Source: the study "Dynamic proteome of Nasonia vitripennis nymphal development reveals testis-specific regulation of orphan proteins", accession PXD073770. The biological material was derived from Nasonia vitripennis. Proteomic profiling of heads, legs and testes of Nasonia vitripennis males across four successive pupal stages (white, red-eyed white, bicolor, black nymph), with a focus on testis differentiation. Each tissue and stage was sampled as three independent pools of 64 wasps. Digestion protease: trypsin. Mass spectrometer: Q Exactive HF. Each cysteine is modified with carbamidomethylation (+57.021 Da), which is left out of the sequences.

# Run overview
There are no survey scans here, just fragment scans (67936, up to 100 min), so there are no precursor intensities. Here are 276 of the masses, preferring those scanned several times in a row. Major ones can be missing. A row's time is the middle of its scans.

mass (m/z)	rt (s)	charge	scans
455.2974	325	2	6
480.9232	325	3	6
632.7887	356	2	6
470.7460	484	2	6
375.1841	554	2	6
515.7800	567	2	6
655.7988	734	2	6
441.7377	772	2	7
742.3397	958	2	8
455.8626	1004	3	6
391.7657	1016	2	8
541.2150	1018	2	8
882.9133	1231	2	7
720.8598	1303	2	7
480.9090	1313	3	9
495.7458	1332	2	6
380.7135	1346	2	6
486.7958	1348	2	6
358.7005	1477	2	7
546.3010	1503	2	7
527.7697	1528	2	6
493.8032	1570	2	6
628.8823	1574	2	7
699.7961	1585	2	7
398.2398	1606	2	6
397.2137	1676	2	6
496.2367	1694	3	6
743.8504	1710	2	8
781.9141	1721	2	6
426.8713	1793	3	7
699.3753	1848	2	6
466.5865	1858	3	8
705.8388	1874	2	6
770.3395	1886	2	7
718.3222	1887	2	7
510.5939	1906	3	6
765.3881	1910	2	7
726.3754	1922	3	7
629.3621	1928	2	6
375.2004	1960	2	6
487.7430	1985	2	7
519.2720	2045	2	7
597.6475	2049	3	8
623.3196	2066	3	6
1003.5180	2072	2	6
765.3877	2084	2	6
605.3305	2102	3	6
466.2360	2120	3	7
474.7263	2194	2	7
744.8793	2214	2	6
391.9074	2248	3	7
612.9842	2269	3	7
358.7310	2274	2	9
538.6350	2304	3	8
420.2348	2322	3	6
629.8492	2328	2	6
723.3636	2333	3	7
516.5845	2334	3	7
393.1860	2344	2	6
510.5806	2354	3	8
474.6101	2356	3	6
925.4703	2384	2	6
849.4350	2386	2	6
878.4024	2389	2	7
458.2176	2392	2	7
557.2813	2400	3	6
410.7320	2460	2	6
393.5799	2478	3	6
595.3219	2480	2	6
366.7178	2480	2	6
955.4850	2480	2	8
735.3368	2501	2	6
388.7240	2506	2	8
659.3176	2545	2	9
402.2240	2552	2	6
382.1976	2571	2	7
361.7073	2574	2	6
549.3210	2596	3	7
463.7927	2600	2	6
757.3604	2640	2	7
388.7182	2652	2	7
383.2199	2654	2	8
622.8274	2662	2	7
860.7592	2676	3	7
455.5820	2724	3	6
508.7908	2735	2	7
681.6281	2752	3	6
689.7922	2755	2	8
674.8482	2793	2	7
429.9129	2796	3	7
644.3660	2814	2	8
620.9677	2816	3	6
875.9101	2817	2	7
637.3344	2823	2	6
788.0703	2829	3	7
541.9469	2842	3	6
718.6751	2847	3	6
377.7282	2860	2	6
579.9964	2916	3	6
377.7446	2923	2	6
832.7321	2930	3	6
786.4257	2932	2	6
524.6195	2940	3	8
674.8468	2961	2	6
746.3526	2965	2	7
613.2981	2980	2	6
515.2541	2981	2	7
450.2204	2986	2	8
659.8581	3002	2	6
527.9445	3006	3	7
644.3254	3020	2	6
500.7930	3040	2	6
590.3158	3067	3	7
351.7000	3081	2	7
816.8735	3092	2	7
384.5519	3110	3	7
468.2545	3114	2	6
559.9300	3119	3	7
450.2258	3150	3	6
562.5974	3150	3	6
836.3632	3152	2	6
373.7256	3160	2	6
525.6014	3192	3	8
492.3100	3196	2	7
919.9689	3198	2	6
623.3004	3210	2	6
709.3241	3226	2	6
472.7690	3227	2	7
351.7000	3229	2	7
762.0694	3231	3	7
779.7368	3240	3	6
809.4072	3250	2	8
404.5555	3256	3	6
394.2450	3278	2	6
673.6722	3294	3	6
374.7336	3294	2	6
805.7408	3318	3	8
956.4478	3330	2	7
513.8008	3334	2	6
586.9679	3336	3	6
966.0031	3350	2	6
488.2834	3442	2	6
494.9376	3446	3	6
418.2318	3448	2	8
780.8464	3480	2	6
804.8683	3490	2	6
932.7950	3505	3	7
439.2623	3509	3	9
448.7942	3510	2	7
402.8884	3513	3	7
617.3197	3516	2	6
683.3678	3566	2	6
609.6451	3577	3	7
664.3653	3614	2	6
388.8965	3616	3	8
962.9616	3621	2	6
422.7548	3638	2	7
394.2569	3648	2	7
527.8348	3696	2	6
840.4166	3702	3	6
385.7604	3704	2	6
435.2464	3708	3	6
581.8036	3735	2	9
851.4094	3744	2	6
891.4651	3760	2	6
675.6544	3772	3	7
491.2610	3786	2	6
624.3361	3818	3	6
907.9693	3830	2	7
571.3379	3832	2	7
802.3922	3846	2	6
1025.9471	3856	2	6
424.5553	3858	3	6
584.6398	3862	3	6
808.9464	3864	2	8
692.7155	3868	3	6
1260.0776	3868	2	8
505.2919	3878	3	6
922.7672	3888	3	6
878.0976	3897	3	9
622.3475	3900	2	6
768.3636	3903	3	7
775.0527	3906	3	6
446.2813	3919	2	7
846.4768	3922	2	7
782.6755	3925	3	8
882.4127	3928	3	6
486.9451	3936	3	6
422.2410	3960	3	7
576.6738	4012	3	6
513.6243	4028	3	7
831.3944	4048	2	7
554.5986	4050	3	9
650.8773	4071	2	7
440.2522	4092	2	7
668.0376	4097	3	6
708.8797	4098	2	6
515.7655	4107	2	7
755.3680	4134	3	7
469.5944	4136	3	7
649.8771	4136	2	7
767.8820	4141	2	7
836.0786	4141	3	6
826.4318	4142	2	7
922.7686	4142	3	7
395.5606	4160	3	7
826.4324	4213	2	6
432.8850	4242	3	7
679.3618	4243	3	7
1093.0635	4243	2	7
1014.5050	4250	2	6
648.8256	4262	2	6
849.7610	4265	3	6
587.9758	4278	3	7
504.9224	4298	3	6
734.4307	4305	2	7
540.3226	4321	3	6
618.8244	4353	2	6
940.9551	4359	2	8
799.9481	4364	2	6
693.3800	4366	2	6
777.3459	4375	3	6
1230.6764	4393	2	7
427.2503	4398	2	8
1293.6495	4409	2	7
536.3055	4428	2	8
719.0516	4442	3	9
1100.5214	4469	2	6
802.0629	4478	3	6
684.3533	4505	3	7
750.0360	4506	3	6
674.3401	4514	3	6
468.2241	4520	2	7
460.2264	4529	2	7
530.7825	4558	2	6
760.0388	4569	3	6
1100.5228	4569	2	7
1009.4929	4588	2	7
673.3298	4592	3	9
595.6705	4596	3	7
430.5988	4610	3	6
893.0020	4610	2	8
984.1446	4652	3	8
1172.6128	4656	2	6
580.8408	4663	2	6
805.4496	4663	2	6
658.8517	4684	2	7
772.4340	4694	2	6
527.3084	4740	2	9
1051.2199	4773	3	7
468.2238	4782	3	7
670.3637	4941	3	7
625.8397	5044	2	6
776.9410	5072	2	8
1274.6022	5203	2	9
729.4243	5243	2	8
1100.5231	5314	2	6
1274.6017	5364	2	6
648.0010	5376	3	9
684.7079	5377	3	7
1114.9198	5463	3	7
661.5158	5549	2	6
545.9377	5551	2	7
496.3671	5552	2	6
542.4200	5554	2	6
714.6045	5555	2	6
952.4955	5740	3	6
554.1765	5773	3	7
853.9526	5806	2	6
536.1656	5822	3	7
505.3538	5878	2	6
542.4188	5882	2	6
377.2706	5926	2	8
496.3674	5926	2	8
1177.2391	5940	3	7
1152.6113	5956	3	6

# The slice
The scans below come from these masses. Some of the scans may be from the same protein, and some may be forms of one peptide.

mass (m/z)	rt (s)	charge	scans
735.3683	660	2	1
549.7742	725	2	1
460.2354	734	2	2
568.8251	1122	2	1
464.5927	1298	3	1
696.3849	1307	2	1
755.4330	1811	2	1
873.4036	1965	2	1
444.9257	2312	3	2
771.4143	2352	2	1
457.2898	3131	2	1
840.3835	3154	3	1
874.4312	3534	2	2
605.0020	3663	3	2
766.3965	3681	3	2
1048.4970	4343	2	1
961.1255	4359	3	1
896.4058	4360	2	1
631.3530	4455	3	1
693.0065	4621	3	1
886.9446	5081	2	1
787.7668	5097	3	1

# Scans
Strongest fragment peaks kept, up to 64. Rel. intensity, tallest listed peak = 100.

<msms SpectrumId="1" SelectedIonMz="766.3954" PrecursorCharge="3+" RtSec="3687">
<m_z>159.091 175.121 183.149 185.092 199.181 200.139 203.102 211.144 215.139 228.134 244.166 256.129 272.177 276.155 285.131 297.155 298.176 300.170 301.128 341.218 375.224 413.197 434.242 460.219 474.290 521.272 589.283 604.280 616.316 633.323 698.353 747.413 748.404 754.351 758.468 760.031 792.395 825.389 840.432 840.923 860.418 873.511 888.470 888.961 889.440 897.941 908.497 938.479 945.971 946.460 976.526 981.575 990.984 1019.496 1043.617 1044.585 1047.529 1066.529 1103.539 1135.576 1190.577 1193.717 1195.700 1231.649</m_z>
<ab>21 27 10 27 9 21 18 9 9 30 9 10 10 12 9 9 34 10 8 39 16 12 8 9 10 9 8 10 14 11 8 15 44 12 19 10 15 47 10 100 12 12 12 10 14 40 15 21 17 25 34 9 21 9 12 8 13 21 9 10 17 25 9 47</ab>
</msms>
Sequences that fit: {"FHVSPEGALQPGTPLFATHYK": "90%"}
Peaks accounted for:
y11	1231.649
b8	825.389
y8	976.526
b10	1066.529
b9	938.479
b7	754.351
b8++	413.197
b2	285.131

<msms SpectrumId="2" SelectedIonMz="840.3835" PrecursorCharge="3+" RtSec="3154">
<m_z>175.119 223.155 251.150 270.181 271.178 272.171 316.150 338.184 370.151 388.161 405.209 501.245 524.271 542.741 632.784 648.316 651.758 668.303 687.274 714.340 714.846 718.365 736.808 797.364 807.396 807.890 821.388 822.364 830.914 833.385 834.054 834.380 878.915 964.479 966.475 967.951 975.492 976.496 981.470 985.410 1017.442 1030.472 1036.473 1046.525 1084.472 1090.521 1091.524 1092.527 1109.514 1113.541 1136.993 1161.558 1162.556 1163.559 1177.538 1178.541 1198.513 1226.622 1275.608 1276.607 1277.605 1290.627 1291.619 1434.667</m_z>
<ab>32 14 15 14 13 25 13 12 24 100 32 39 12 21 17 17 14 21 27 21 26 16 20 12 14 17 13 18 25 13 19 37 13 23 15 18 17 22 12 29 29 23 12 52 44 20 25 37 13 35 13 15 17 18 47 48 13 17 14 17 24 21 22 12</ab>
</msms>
Sequences that fit: no peptide assigned
Several fragments fit a peptide of similar m/z: SYHIFYQM[Oxidation]MSGAVK, 2+, precursor 839.39. Ions: b3 388.161, b4 501.245, b5 648.316, y9 1030.472, y10 1177.538, y11 1290.627

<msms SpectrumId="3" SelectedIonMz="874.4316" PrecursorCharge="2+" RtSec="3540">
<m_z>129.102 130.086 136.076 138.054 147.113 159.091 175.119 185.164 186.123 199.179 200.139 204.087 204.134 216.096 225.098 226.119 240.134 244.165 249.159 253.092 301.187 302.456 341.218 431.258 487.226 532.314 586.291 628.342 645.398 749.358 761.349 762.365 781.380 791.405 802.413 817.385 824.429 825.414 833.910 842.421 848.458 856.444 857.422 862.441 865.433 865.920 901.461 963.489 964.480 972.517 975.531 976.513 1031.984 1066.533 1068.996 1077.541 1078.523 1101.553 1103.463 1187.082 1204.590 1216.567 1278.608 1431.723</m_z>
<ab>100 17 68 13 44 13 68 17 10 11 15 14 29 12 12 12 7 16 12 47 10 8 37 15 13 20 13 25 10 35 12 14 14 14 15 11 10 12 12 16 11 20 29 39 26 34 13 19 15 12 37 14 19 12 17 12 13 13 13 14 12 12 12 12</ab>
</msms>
Sequences that fit: {"DHTNNM[Oxidation]NFLLTNIGK": "90%"}
Peaks accounted for:
y1-H2O	129.102
b2	253.092
y1	147.113
prec-NH3++	865.920
y2	204.134
prec-H2O++	865.433
y5	532.314
y1-NH3	130.086
prec-CH4SO++	842.421
y4	431.258
b9	1103.463
a2	225.098
y2-H2O	186.123
y6	645.398

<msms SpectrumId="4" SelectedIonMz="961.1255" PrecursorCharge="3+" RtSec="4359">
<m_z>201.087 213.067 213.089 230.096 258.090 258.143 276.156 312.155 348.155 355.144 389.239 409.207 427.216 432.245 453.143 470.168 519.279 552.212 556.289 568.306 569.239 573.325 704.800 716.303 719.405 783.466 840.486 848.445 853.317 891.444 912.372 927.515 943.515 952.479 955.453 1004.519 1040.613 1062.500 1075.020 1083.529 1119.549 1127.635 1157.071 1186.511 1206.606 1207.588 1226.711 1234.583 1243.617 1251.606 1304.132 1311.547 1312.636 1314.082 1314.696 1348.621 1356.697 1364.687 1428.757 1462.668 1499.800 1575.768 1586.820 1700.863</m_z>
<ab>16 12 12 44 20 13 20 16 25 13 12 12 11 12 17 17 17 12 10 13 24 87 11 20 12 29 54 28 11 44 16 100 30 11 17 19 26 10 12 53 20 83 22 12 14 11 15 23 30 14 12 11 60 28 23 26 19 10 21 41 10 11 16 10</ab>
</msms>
Sequences that fit: {"CPPDVFPACHNSADSVSISGPLPSLEK": "99%"}
Peaks accounted for:
y9	927.515
y5	573.325
y11	1127.635
y25++	1312.636
y8	840.486
y21++	1083.529
a2	230.096
y7	783.466
y10	1040.613
b5	569.239
y22++	1157.071
y14	1428.757
y2	276.156
b6	716.303
b2	258.090
prec-NH3+++	955.453
b4	470.168
int(PDV)	312.155
y16	1586.820
b17-H2O++	912.372
y12	1226.711
y23++	1206.606
y2-H2O	258.143
b3	355.144
y3	389.239
y21-NH3++	1075.020
y25-NH3++	1304.132
int(PPDV)	409.207
int(PD)	213.089
int(PSLE)	427.216
y17	1700.863
y15	1499.800
y5-NH3	556.289

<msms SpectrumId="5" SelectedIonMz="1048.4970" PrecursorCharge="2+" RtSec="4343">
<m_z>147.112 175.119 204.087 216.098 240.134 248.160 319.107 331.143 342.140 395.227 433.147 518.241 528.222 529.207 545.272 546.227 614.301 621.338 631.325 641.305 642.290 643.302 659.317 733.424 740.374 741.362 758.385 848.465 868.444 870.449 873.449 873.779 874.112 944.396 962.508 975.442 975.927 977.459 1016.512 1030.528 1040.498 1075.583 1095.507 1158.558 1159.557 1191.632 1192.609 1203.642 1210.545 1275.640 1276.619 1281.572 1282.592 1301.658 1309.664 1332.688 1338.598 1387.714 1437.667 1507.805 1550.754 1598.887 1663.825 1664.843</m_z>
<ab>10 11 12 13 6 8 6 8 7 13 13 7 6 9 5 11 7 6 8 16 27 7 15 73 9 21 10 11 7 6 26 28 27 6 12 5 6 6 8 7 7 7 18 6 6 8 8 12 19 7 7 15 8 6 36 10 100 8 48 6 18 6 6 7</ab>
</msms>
Sequences that fit: {"NTGCLLVGADSCDPQLFTK": "99%"}
Peaks accounted for:
y12	1338.598
y6	733.424
y13	1437.667
b6-NH3	642.290
b7-NH3	741.362
y10	1210.545
y14	1550.754
y9	1095.507
y11	1281.572
b6	659.317
y3	395.227
b2	216.098
b4	433.147
y7	848.465
b5	546.227
y1	147.112
b7	758.385
b5-NH3	529.207
b7-H2O	740.374
int(GCL)	331.143
a6	631.325
y2	248.160
a5	518.241
b9-H2O	868.444
y15	1663.825
b5-H2O	528.222
int(TGC)	319.107

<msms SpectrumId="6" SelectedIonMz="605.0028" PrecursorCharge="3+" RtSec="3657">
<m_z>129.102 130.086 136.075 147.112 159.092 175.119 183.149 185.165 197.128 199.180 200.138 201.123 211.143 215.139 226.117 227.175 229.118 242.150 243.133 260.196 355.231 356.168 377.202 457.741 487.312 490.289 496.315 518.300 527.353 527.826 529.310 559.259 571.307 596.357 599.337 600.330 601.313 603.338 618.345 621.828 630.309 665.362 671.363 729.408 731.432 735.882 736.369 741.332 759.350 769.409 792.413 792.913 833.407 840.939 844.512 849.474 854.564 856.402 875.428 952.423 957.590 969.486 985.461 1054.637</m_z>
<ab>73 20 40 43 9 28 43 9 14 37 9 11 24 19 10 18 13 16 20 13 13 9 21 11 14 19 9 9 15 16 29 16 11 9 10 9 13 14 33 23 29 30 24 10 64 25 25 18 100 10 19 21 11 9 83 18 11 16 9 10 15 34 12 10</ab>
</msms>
Sequences that fit: {"KAEETAEPIIIQITEK": "99%"}
Peaks accounted for:
b7	759.350
y7	844.512
y1-H2O	129.102
y6	731.432
int(PI-CO)	183.149
y1	147.112
int(II-CO)	199.180
b9	969.486
y5	618.345
b6	630.309
int(PI)	211.143
y3	377.202
y1-NH3	130.086
y4	490.289
int(IT)	215.139
int(II)	227.175
b7-H2O	741.332
int(IQ)	242.150
b8	856.402
y9++	527.826
y8	957.590
int(IT-H2O)	197.128
int(IIQ)	355.231
y5-NH3	601.313
y9	1054.637
y5-H2O	600.330
b2	200.138

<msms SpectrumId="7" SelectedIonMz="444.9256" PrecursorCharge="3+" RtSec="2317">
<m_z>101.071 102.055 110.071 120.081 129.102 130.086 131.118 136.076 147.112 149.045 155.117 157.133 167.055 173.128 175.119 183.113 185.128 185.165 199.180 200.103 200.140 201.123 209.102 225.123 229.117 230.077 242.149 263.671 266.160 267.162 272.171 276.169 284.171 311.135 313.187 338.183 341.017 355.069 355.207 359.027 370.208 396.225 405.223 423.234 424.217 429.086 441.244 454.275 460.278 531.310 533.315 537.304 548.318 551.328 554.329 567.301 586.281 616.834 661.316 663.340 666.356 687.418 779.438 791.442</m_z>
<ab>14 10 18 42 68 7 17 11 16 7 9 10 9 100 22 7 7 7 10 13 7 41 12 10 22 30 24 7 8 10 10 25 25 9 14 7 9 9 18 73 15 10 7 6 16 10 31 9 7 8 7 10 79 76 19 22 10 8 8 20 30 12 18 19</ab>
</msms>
Sequences that fit: {"LQQAIIDPVAHK": "99%"}
Peaks accounted for:
y5	551.328
y1-H2O	129.102
b4	441.244
y6	666.356
y2	284.171
y5++	276.169
b2	242.149
b5	554.329
y7	779.438
immonium H	110.071
y3	355.207
b4-NH3	424.217
y1	147.112
b3	370.208
int(QAI)	313.187
immonium Q	101.071
b2-NH3	225.123
b5-NH3	537.304
y4	454.275
y2-H2O	266.160
y3-NH3	338.183
int(PVAH)	405.223
y1-NH3	130.086
b4-H2O	423.234

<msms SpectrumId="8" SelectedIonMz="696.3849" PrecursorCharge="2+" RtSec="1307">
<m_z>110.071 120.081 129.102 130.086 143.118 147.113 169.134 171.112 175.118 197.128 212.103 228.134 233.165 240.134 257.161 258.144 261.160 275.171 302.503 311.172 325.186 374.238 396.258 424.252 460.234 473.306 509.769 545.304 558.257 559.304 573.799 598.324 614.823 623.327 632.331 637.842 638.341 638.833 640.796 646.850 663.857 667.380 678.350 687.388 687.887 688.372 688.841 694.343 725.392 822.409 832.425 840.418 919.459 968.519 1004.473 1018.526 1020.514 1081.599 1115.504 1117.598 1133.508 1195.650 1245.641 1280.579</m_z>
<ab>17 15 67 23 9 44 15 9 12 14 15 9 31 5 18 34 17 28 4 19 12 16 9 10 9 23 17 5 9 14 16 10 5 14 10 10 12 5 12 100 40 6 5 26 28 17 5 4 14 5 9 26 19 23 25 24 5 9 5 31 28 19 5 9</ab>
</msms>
Sequences that fit: {"VPNLKDHDVVQK": "99%"}
Peaks accounted for:
y11++	646.850
y1-H2O	129.102
y1	147.113
y2-NH3	258.144
b10	1117.598
prec-H2O++ isotope	687.887
y2	275.171
prec-H2O++	687.388
y7	840.418
b9	1018.526
y4	473.306
y8	968.519
y1-NH3	130.086
b3	311.172
b8	919.459
y10	1195.650
y2-H2O	257.161
b9++	509.769
immonium H	110.071
y3	374.238
a2	169.134
int(PN)	212.103
y6	725.392
b10++	559.304
b11++	623.327
b2	197.128
y11-NH3++	638.341
b6-H2O++	325.186
b4	424.252
y10++	598.324
y11-H2O++	637.842
b8++	460.234
int(NL)	228.134
y9	1081.599
a4	396.258
b6	667.380
y7-H2O	822.409
b11-NH3++	614.823
b11	1245.641

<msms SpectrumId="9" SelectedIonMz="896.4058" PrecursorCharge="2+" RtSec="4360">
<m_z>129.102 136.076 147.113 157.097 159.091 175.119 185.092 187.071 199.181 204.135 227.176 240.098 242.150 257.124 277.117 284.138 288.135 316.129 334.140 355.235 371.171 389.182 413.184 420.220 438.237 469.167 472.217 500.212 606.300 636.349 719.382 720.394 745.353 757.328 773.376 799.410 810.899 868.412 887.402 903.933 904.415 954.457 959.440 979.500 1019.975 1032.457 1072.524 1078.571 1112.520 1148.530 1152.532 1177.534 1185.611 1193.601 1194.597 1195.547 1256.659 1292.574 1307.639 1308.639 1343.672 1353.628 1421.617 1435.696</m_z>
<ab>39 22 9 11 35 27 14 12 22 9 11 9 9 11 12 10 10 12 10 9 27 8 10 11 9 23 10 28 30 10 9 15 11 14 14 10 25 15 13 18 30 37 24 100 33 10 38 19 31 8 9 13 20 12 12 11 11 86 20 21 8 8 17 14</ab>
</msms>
Sequences that fit: {"WDHSIQWDVADFSGK selected as M+1": "50%", "WDHSIQ[Deamidated]WDVADFSGK": "5%"}
Peaks accounted for under the best match:
y1-H2O	129.102
immonium W	159.091
prec-NH3++	887.402
y4-H2O	420.220
y13++	745.353
y4	438.237
y1	147.113
y2	204.135
y10	1152.532

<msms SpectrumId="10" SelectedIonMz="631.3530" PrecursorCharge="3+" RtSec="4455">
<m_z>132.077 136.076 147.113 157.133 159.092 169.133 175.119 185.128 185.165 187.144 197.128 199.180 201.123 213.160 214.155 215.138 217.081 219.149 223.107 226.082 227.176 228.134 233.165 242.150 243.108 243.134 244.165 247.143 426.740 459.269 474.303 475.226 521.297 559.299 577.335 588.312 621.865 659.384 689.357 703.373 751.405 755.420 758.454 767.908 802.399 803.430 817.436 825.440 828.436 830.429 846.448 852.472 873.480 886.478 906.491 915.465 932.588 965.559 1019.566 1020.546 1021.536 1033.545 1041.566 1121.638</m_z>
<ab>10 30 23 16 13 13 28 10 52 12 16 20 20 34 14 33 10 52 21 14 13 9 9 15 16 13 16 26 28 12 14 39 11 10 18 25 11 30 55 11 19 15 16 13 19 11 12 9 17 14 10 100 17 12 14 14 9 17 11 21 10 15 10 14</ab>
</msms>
Sequences that fit: {"VLVAMEQGVIPPNLHFK": "90%"}
Peaks accounted for:
y7	852.472
a2	185.165
b2	213.160
y7++	426.740
y1	147.113
b16++	873.480
y8	965.559
b8	828.436
y6	755.420
y10	1121.638
int(PPNLH)	559.299

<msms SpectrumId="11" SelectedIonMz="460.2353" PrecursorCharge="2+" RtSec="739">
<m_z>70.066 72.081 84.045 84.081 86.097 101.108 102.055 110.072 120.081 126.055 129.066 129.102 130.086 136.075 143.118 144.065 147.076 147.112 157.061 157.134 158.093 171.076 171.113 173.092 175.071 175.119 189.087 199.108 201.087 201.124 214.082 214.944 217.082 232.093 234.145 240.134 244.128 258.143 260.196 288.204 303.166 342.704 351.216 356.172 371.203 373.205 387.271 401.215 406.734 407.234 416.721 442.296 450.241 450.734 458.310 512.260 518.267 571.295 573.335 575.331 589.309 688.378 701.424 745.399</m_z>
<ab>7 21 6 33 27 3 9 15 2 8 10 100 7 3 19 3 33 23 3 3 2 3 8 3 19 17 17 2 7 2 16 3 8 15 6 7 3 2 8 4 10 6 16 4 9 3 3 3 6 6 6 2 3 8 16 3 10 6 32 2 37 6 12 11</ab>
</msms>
Sequences that fit: {"SSGVAFHSK": "99%"}
Peaks accounted for:
y1-H2O	129.102
y5	589.309
immonium K-NH3	84.081
a2	147.076
y1	147.112
immonium V	72.081
b2	175.071
b3-H2O	214.082
immonium H	110.072
b3	232.093
y7	745.399
y4	518.267
y3	371.203
y1-NH3	130.086
y2	234.145
y8++	416.721
y5-H2O	571.295
y6	688.378
int(AFH)	356.172
int(SGV)	244.128
immonium K	101.108
b2-H2O	157.061
y7++	373.205
immonium F	120.081

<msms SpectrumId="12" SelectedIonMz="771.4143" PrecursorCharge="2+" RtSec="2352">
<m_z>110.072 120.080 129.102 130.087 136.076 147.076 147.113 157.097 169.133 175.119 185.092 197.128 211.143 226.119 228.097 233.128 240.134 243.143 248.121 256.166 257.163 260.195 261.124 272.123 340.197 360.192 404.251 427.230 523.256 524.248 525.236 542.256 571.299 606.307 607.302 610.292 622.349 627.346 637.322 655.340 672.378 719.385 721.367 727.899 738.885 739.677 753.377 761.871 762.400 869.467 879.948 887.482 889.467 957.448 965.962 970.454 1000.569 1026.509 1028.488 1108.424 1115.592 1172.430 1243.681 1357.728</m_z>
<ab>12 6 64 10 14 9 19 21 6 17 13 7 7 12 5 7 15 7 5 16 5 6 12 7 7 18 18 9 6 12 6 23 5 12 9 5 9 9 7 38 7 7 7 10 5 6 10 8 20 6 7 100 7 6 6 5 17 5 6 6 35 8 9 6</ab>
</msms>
Sequences that fit: {"SPNKDIPALSDGSIK": "99%"}
Peaks accounted for:
y9	887.482
y1-H2O	129.102
b6	655.340
y11	1115.592
b5	542.256
a2	157.097
prec-H2O++	762.400
y1	147.113
y4	404.251
y10	1000.569
b2	185.092
b5-H2O	524.248
y6	606.307
y14++	727.899
y1-NH3	130.087
a6	627.346
y12++	622.349
y12	1243.681
b4	427.230
int(IP)	211.143
b6-H2O	637.322
int(PNK)	340.197
int(NK)	243.143
y7	719.385
y2	260.195
y13	1357.728
y9-H2O	869.467
b5-NH3	525.236

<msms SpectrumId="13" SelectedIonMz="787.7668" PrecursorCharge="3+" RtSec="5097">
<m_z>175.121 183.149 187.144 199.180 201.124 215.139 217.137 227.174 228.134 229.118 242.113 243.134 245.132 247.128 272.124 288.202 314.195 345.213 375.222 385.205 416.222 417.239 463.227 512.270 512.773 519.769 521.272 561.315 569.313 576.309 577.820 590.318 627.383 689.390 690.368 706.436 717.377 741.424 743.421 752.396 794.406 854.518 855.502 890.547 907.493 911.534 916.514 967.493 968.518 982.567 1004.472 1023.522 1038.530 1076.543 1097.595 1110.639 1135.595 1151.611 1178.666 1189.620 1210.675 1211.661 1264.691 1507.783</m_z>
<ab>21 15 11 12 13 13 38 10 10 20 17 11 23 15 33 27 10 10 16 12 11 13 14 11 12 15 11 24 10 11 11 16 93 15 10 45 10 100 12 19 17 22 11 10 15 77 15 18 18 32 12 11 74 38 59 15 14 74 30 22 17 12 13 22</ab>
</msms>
Sequences that fit: {"MLLELTHEAIIDAGINPLEIR": "99%"}
Peaks accounted for:
y6	741.424
y5	627.383
y8	911.534
b9	1038.530
b10	1151.611
y10	1097.595
a2	217.137
y9	982.567
y2	288.202
b2	245.132
y7	854.518
b14	1507.783
y1	175.121
int(ID)	229.118
b8	967.493
y11	1210.675
y13-NH3++	689.390
b9++	519.769
b11	1264.691
int(ID-CO)	201.124
int(LT)	215.139
int(LL-CO)	199.180
int(LE)	243.134
int(LT-CO)	187.144
b10++	576.309
b12++	690.368
int(LL)	227.174
int(IN)	228.134
y5++	314.195

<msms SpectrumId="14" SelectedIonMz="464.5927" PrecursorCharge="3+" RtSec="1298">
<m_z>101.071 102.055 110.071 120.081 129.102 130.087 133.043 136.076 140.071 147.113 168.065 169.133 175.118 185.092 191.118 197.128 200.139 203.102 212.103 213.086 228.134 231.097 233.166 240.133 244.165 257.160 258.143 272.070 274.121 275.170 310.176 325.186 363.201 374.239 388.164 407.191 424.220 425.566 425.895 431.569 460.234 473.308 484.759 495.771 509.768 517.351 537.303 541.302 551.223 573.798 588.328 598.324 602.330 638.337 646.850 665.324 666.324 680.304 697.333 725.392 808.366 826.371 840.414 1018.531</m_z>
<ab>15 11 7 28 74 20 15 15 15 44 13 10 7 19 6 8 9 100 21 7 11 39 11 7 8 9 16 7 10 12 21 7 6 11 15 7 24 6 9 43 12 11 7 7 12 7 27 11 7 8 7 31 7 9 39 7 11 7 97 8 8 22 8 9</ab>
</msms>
The same neutral mass as scan 8, at another charge and at about the same time. Shared peaks include that scan's y1, y2, y3, y4, y6, y7, y10++ and y11++.
Sequences that fit: {"VPNLKDHDVVQK": "99%"}
Peaks accounted for:
y1-H2O	129.102
y1	147.113
y11+++	431.569
y11++	646.850
y10++	598.324
y1-NH3	130.087
y2-NH3	258.143
immonium Q	101.071
b9++	509.768
b8++	460.234
y2	275.170
y9++	541.302
y3	374.239
y4	473.308
a2	169.133
b9	1018.531
y11-NH3++	638.337
y2-H2O	257.160
b2	197.128
y7	840.414
y6	725.392
b6-H2O++	325.186
immonium H	110.071
y8++	484.759
y5	588.328
y6++	363.201
Probably mixed in: TECLNYK, 2+, precursor 464.22. Ions: b2 231.097, y2 310.176, y3 424.220, y4 537.303, y5 697.333, y6 826.371

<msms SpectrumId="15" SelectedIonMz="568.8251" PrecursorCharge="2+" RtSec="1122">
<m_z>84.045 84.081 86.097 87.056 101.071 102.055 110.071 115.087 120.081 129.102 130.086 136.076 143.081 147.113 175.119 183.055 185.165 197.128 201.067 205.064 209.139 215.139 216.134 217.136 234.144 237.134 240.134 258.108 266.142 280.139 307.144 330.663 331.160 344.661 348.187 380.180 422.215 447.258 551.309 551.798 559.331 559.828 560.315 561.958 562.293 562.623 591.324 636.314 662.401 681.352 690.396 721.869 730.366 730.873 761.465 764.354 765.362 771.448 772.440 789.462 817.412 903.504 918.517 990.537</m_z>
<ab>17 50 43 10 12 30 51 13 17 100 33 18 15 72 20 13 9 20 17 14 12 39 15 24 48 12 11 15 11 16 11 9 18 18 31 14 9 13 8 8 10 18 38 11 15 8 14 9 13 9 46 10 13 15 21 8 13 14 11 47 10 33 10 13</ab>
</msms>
Sequences that fit: {"RVYATVVNSK": "99%"}
Peaks accounted for:
y1-H2O	129.102
y1	147.113
immonium K-NH3	84.081
y2	234.144
b7	789.462
b6	690.396
prec-NH3++	560.315
y1-NH3	130.086
b8	903.504
y3	348.187
a7	761.465
immonium Y	136.076
y3-NH3	331.160
y2-H2O	216.134
b5	591.324
b7-H2O	771.448
b9	990.537
a6	662.401
y4	447.258
b7-NH3	772.440
immonium N	87.056

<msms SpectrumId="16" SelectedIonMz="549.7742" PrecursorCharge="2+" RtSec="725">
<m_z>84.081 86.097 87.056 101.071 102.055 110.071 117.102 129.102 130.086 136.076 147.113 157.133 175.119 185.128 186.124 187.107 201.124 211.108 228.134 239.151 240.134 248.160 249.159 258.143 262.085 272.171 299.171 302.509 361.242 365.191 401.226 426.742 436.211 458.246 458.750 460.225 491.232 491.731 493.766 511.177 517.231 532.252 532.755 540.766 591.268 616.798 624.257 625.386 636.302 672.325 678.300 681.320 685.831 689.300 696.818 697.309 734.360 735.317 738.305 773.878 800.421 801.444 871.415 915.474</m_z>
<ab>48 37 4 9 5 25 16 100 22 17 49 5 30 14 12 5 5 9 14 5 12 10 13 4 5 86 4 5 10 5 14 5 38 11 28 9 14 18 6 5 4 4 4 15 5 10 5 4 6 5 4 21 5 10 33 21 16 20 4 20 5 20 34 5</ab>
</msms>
Sequences that fit: {"VQHEEDLTK": "99%"}
Peaks accounted for:
y1-H2O	129.102
y1	147.113
immonium K-NH3	84.081
y7++	436.211
immonium L/I	86.097
y7	871.415
immonium H	110.071
y1-NH3	130.086
y8-NH3++	491.731
y6	734.360
prec-H2O++	540.766
b2	228.134
y8-H2O++	491.232
y2	248.160
y3	361.242
b2-NH3	211.108
immonium Q	101.071
int(HEED)	511.177
immonium E	102.055
b3	365.191
b6	738.305

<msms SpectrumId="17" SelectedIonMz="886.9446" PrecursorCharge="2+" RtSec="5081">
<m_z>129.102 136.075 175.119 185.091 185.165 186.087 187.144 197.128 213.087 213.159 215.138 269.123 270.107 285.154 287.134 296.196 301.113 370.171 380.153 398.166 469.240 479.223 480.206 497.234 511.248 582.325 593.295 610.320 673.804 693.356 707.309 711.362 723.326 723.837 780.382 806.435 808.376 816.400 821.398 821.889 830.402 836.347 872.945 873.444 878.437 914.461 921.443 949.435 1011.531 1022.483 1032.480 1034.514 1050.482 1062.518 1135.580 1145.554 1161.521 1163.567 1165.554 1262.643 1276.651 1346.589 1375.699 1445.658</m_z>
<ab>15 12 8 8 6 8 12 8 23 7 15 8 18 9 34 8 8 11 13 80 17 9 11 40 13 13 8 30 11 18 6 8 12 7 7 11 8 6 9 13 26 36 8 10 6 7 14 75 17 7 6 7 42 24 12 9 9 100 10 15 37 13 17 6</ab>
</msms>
Sequences that fit: {"INPADVTYVEAHGTGTK": "80%"}
Peaks accounted for:
y11	1163.567
int(NPAD)	398.166
b6	610.320
y16++	830.402
y10	1062.518
b7-H2O	693.356
y12	1262.643
y1-H2O	129.102
a6	582.325
b5	511.248
y16-NH3++	821.889
immonium Y	136.075
y11-H2O	1145.554
y16-H2O++	821.398
b7	711.362
b6-NH3	593.295
prec-NH3++	878.437

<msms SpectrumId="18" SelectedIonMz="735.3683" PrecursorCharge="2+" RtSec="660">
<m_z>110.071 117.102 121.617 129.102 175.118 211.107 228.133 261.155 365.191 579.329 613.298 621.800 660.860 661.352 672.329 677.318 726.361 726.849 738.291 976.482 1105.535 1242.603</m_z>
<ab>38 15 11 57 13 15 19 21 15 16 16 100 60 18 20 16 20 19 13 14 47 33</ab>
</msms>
Relative to scan 16, this peptide measures about 371.19 Da heavier. Shared peaks include that scan's b2, b3 and b6. Moved by the same mass, divided by the ion's charge: that scan's y6 to 1105.535 (y9 here), y7 to 1242.603 (y10 here), y7++ to 621.800 (y10++ here).
Sequences that fit: {"VQHEEDLTKENK": "90%"}
Peaks accounted for:
y10++	621.800
y1-H2O	129.102
y9	1105.535
immonium H	110.071
y10	1242.603
y2	261.155
prec-H2O++	726.361
prec-NH3++	726.849
b2	228.133
y11-NH3++	677.318
b2-NH3	211.107
b3	365.191
y8	976.482
b6	738.291

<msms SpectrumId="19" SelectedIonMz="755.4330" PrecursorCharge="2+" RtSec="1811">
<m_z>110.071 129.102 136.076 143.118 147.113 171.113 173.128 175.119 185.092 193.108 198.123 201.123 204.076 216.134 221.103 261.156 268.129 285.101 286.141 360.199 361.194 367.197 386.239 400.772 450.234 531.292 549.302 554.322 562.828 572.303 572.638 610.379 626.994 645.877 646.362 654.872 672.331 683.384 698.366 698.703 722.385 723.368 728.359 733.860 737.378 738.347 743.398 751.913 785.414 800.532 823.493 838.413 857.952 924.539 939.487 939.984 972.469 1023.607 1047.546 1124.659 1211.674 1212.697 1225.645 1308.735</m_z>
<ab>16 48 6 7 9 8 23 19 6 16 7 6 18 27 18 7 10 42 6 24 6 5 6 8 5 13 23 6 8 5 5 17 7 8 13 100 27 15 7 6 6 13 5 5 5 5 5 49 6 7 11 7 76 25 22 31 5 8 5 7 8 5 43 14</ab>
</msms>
Sequences that fit: {"SLPSTVTNVGLHKR selected as M+1": "99%"}
Peaks accounted for:
y12++	654.872
y8	924.539
a2	173.128
b10-NH3	939.487
y1	175.119
y5	610.379
immonium H	110.071
y12	1308.735
y12-NH3++	646.362
y7	823.493
int(PST-H2O)	268.129
y10++	562.828
y12-H2O++	645.877
y9	1023.607
y11	1211.674
y10	1124.659
y10-NH3++	554.322
b2	201.123
int(PST)	286.141
b4-H2O	367.197

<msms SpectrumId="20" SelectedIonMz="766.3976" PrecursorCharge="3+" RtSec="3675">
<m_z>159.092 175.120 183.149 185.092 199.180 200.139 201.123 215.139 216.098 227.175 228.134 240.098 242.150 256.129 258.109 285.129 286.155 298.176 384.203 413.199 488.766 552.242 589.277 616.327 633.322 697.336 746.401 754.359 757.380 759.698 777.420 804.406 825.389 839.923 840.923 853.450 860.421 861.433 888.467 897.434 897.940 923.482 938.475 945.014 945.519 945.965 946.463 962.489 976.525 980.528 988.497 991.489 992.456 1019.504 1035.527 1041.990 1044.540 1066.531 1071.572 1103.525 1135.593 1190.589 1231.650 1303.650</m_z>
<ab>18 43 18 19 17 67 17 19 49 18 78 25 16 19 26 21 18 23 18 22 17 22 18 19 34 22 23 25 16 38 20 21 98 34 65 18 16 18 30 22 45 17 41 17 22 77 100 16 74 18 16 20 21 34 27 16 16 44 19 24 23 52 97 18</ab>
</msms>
Same precursor as scan 1 and at about the same time. Recurring here: scan 1's b7, b8, b8++, b9, b10, y8 and y11.
Sequences that fit: {"FHVSPEGALQPGTPLFATHYK": "90%"}
Peaks accounted for:
b8	825.389
y11	1231.650
y8	976.525
b10	1066.531
b9	938.475
b16++	839.923
int(EGA)	258.109
int(EGA-H2O)	240.098
b7	754.359
b6	697.336
b8++	413.199
int(PGT)	256.129
y11++	616.327
b3	384.203
b13-H2O	1303.650
y8++	488.766
int(GAL)	242.150

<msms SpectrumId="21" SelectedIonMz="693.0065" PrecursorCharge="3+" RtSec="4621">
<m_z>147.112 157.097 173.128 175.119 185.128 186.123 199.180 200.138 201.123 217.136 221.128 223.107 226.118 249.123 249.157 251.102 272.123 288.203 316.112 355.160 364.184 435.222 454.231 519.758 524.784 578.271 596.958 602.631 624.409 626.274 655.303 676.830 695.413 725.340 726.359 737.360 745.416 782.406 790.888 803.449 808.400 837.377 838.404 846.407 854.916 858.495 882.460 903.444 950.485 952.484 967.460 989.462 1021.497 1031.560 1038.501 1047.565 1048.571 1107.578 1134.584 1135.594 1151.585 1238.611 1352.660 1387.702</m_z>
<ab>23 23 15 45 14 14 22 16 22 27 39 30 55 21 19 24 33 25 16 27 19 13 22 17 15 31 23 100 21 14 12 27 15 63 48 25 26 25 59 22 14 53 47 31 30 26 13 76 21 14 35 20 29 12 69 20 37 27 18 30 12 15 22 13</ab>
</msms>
Sequences that fit: {"VGDPQEVNSIAELFCKDR": "99%"}
Peaks accounted for:
y15+++	602.631
y15++	903.444
y8	1038.501
b7	725.340
y13++	790.888
y12++	726.359
y1	175.119
y7	967.460
b3	272.123
y4	578.271
y14-NH3++	846.407
y14++	854.916
b10-H2O	1021.497
y11++	676.830
int(PQE)	355.160
b2	157.097
int(PQEV)	454.231
b13	1352.660
y17++	989.462
y8++	519.758
y10	1238.611
b6	626.274
y9	1151.585
int(PQEVNS)	655.303

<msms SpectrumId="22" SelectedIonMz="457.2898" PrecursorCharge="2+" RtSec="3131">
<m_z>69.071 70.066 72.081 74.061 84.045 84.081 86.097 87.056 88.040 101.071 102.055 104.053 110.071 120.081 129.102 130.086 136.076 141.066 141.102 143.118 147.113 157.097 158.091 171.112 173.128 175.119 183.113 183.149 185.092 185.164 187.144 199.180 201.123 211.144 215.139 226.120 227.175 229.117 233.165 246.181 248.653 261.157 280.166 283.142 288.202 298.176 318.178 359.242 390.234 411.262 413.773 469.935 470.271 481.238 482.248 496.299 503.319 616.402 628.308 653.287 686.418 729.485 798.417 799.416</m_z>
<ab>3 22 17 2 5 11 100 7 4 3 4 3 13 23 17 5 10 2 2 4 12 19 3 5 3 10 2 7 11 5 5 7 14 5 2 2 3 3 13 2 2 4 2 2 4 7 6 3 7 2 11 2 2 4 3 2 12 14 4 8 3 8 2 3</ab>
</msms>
Sequences that fit: {"SPLLLGSVK": "99%"}
Peaks accounted for:
immonium L/I	86.097
immonium P	70.066
a2	157.097
y1-H2O	129.102
immonium V	72.081
y6	616.402
y5	503.319
y1	147.113
b2	185.092
immonium K-NH3	84.081
y8++	413.773
y7	729.485
b3	298.176
y4	390.234
int(PL-CO)	183.149
int(LL-CO)	199.180
y1-NH3	130.086
int(PL)	211.144
int(LL)	227.175
b3-H2O	280.166
b4	411.262
y2	246.181
Probably mixed in: IGLFYGNK, 2+, precursor 456.25. Ions: b2 171.112, y2 261.157, y3 318.178, y4 481.238, y5 628.308, y7 798.417

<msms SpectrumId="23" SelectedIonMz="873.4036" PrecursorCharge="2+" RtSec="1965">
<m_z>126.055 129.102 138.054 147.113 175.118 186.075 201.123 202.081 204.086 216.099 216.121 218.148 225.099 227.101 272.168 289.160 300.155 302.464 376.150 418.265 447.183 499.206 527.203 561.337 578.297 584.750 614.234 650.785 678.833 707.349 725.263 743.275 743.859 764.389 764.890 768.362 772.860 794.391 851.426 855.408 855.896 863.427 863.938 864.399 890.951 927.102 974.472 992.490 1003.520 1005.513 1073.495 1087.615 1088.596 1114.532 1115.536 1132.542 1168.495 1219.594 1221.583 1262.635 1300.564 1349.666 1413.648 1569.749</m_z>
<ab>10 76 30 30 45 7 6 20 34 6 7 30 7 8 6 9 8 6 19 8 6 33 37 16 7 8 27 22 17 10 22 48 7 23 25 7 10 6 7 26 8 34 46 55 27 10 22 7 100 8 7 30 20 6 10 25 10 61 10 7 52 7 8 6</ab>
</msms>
Sequences that fit: {"SNMGHSEPASGLCSIAK": "99%"}
Peaks accounted for:
y10	1003.520
y1-H2O	129.102
y12	1219.594
prec-H2O++	864.399
b7	743.275
b5	527.203
a5	499.206
y2	218.148
y1	147.113
b6	614.234
b7-H2O	725.263
b2	202.081
y13++	678.833
y15++	772.860
y11-NH3	1115.536
y14++	707.349
b12	1168.495
y4	418.265
b12++	584.750
y5	578.297
y2-NH3	201.123
b9-H2O++	447.183
int(ASG)	216.099

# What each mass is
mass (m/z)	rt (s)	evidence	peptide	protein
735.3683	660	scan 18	VQHEEDLTKENK	Large ribosomal subunit protein uL3m (A0A7M7IQL7)
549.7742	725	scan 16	VQHEEDLTK	Large ribosomal subunit protein uL3m (A0A7M7IQL7)
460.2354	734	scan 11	SSGVAFHSK	Fatty acid synthase (A0A7M7GC03)
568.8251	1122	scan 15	RVYATVVNSK	Fatty acid synthase (A0A7M7GC03)
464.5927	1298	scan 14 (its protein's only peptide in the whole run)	VPNLKDHDVVQK	Uncharacterized protein (A0A7M7QHP9) (rests on one peptide)
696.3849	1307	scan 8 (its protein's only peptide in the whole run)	VPNLKDHDVVQK	Uncharacterized protein (A0A7M7QHP9) (rests on one peptide)
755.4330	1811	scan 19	SLPSTVTNVGLHKR selected as M+1	Fatty acid synthase (A0A7M7GC03)
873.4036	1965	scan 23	SNMGHSEPASGLCSIAK	Fatty acid synthase (A0A7M7GC03)
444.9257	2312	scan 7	LQQAIIDPVAHK	Fatty acid synthase (A0A7M7GC03)
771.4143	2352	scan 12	SPNKDIPALSDGSIK	Fatty acid synthase (A0A7M7GC03)
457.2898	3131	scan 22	SPLLLGSVK	Fatty acid synthase (A0A7M7GC03)
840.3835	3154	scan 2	no label	-
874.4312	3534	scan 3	DHTNNM[Oxidation]NFLLTNIGK	Fatty acid synthase (A0A7M7GC03)
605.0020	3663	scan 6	KAEETAEPIIIQITEK	Fatty acid synthase (A0A7M7GC03)
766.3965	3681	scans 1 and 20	FHVSPEGALQPGTPLFATHYK	Large ribosomal subunit protein uL3m (A0A7M7IQL7)
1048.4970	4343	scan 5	NTGCLLVGADSCDPQLFTK	Large ribosomal subunit protein uL3m (A0A7M7IQL7)
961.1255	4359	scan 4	CPPDVFPACHNSADSVSISGPLPSLEK	Fatty acid synthase (A0A7M7GC03)
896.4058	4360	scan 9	WDHSIQWDVADFSGK selected as M+1 (uncertain)	Fatty acid synthase (A0A7M7GC03), if the peptide is right
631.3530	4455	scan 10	VLVAMEQGVIPPNLHFK	Fatty acid synthase (A0A7M7GC03)
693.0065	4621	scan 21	VGDPQEVNSIAELFCKDR	Fatty acid synthase (A0A7M7GC03)
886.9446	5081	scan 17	INPADVTYVEAHGTGTK (uncertain)	Fatty acid synthase (A0A7M7GC03), if the peptide is right
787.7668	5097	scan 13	MLLELTHEAIIDAGINPLEIR	Fatty acid synthase (A0A7M7GC03)

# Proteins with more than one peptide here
- Scans 1, 5, 16, 18 and 20: 4 peptides of Large ribosomal subunit protein uL3m (100116302, A0A7M7IQL7). These scans cover residues 53-64, 161-179 and 199-219 of its 375 residues.
- Scans 3, 4, 6, 7, 10, 11, 12, 13, 15, 19, 21, 22 and 23: 13 peptides of Fatty acid synthase (100121447, A0A7M7GC03). These scans cover residues 107-127, 267-276, 325-342, 344-401, 659-685, 702-710, 799-827, 1073-1084 and 1309-1324 of its 2398 residues. Scans 9 and 17 may belong here too.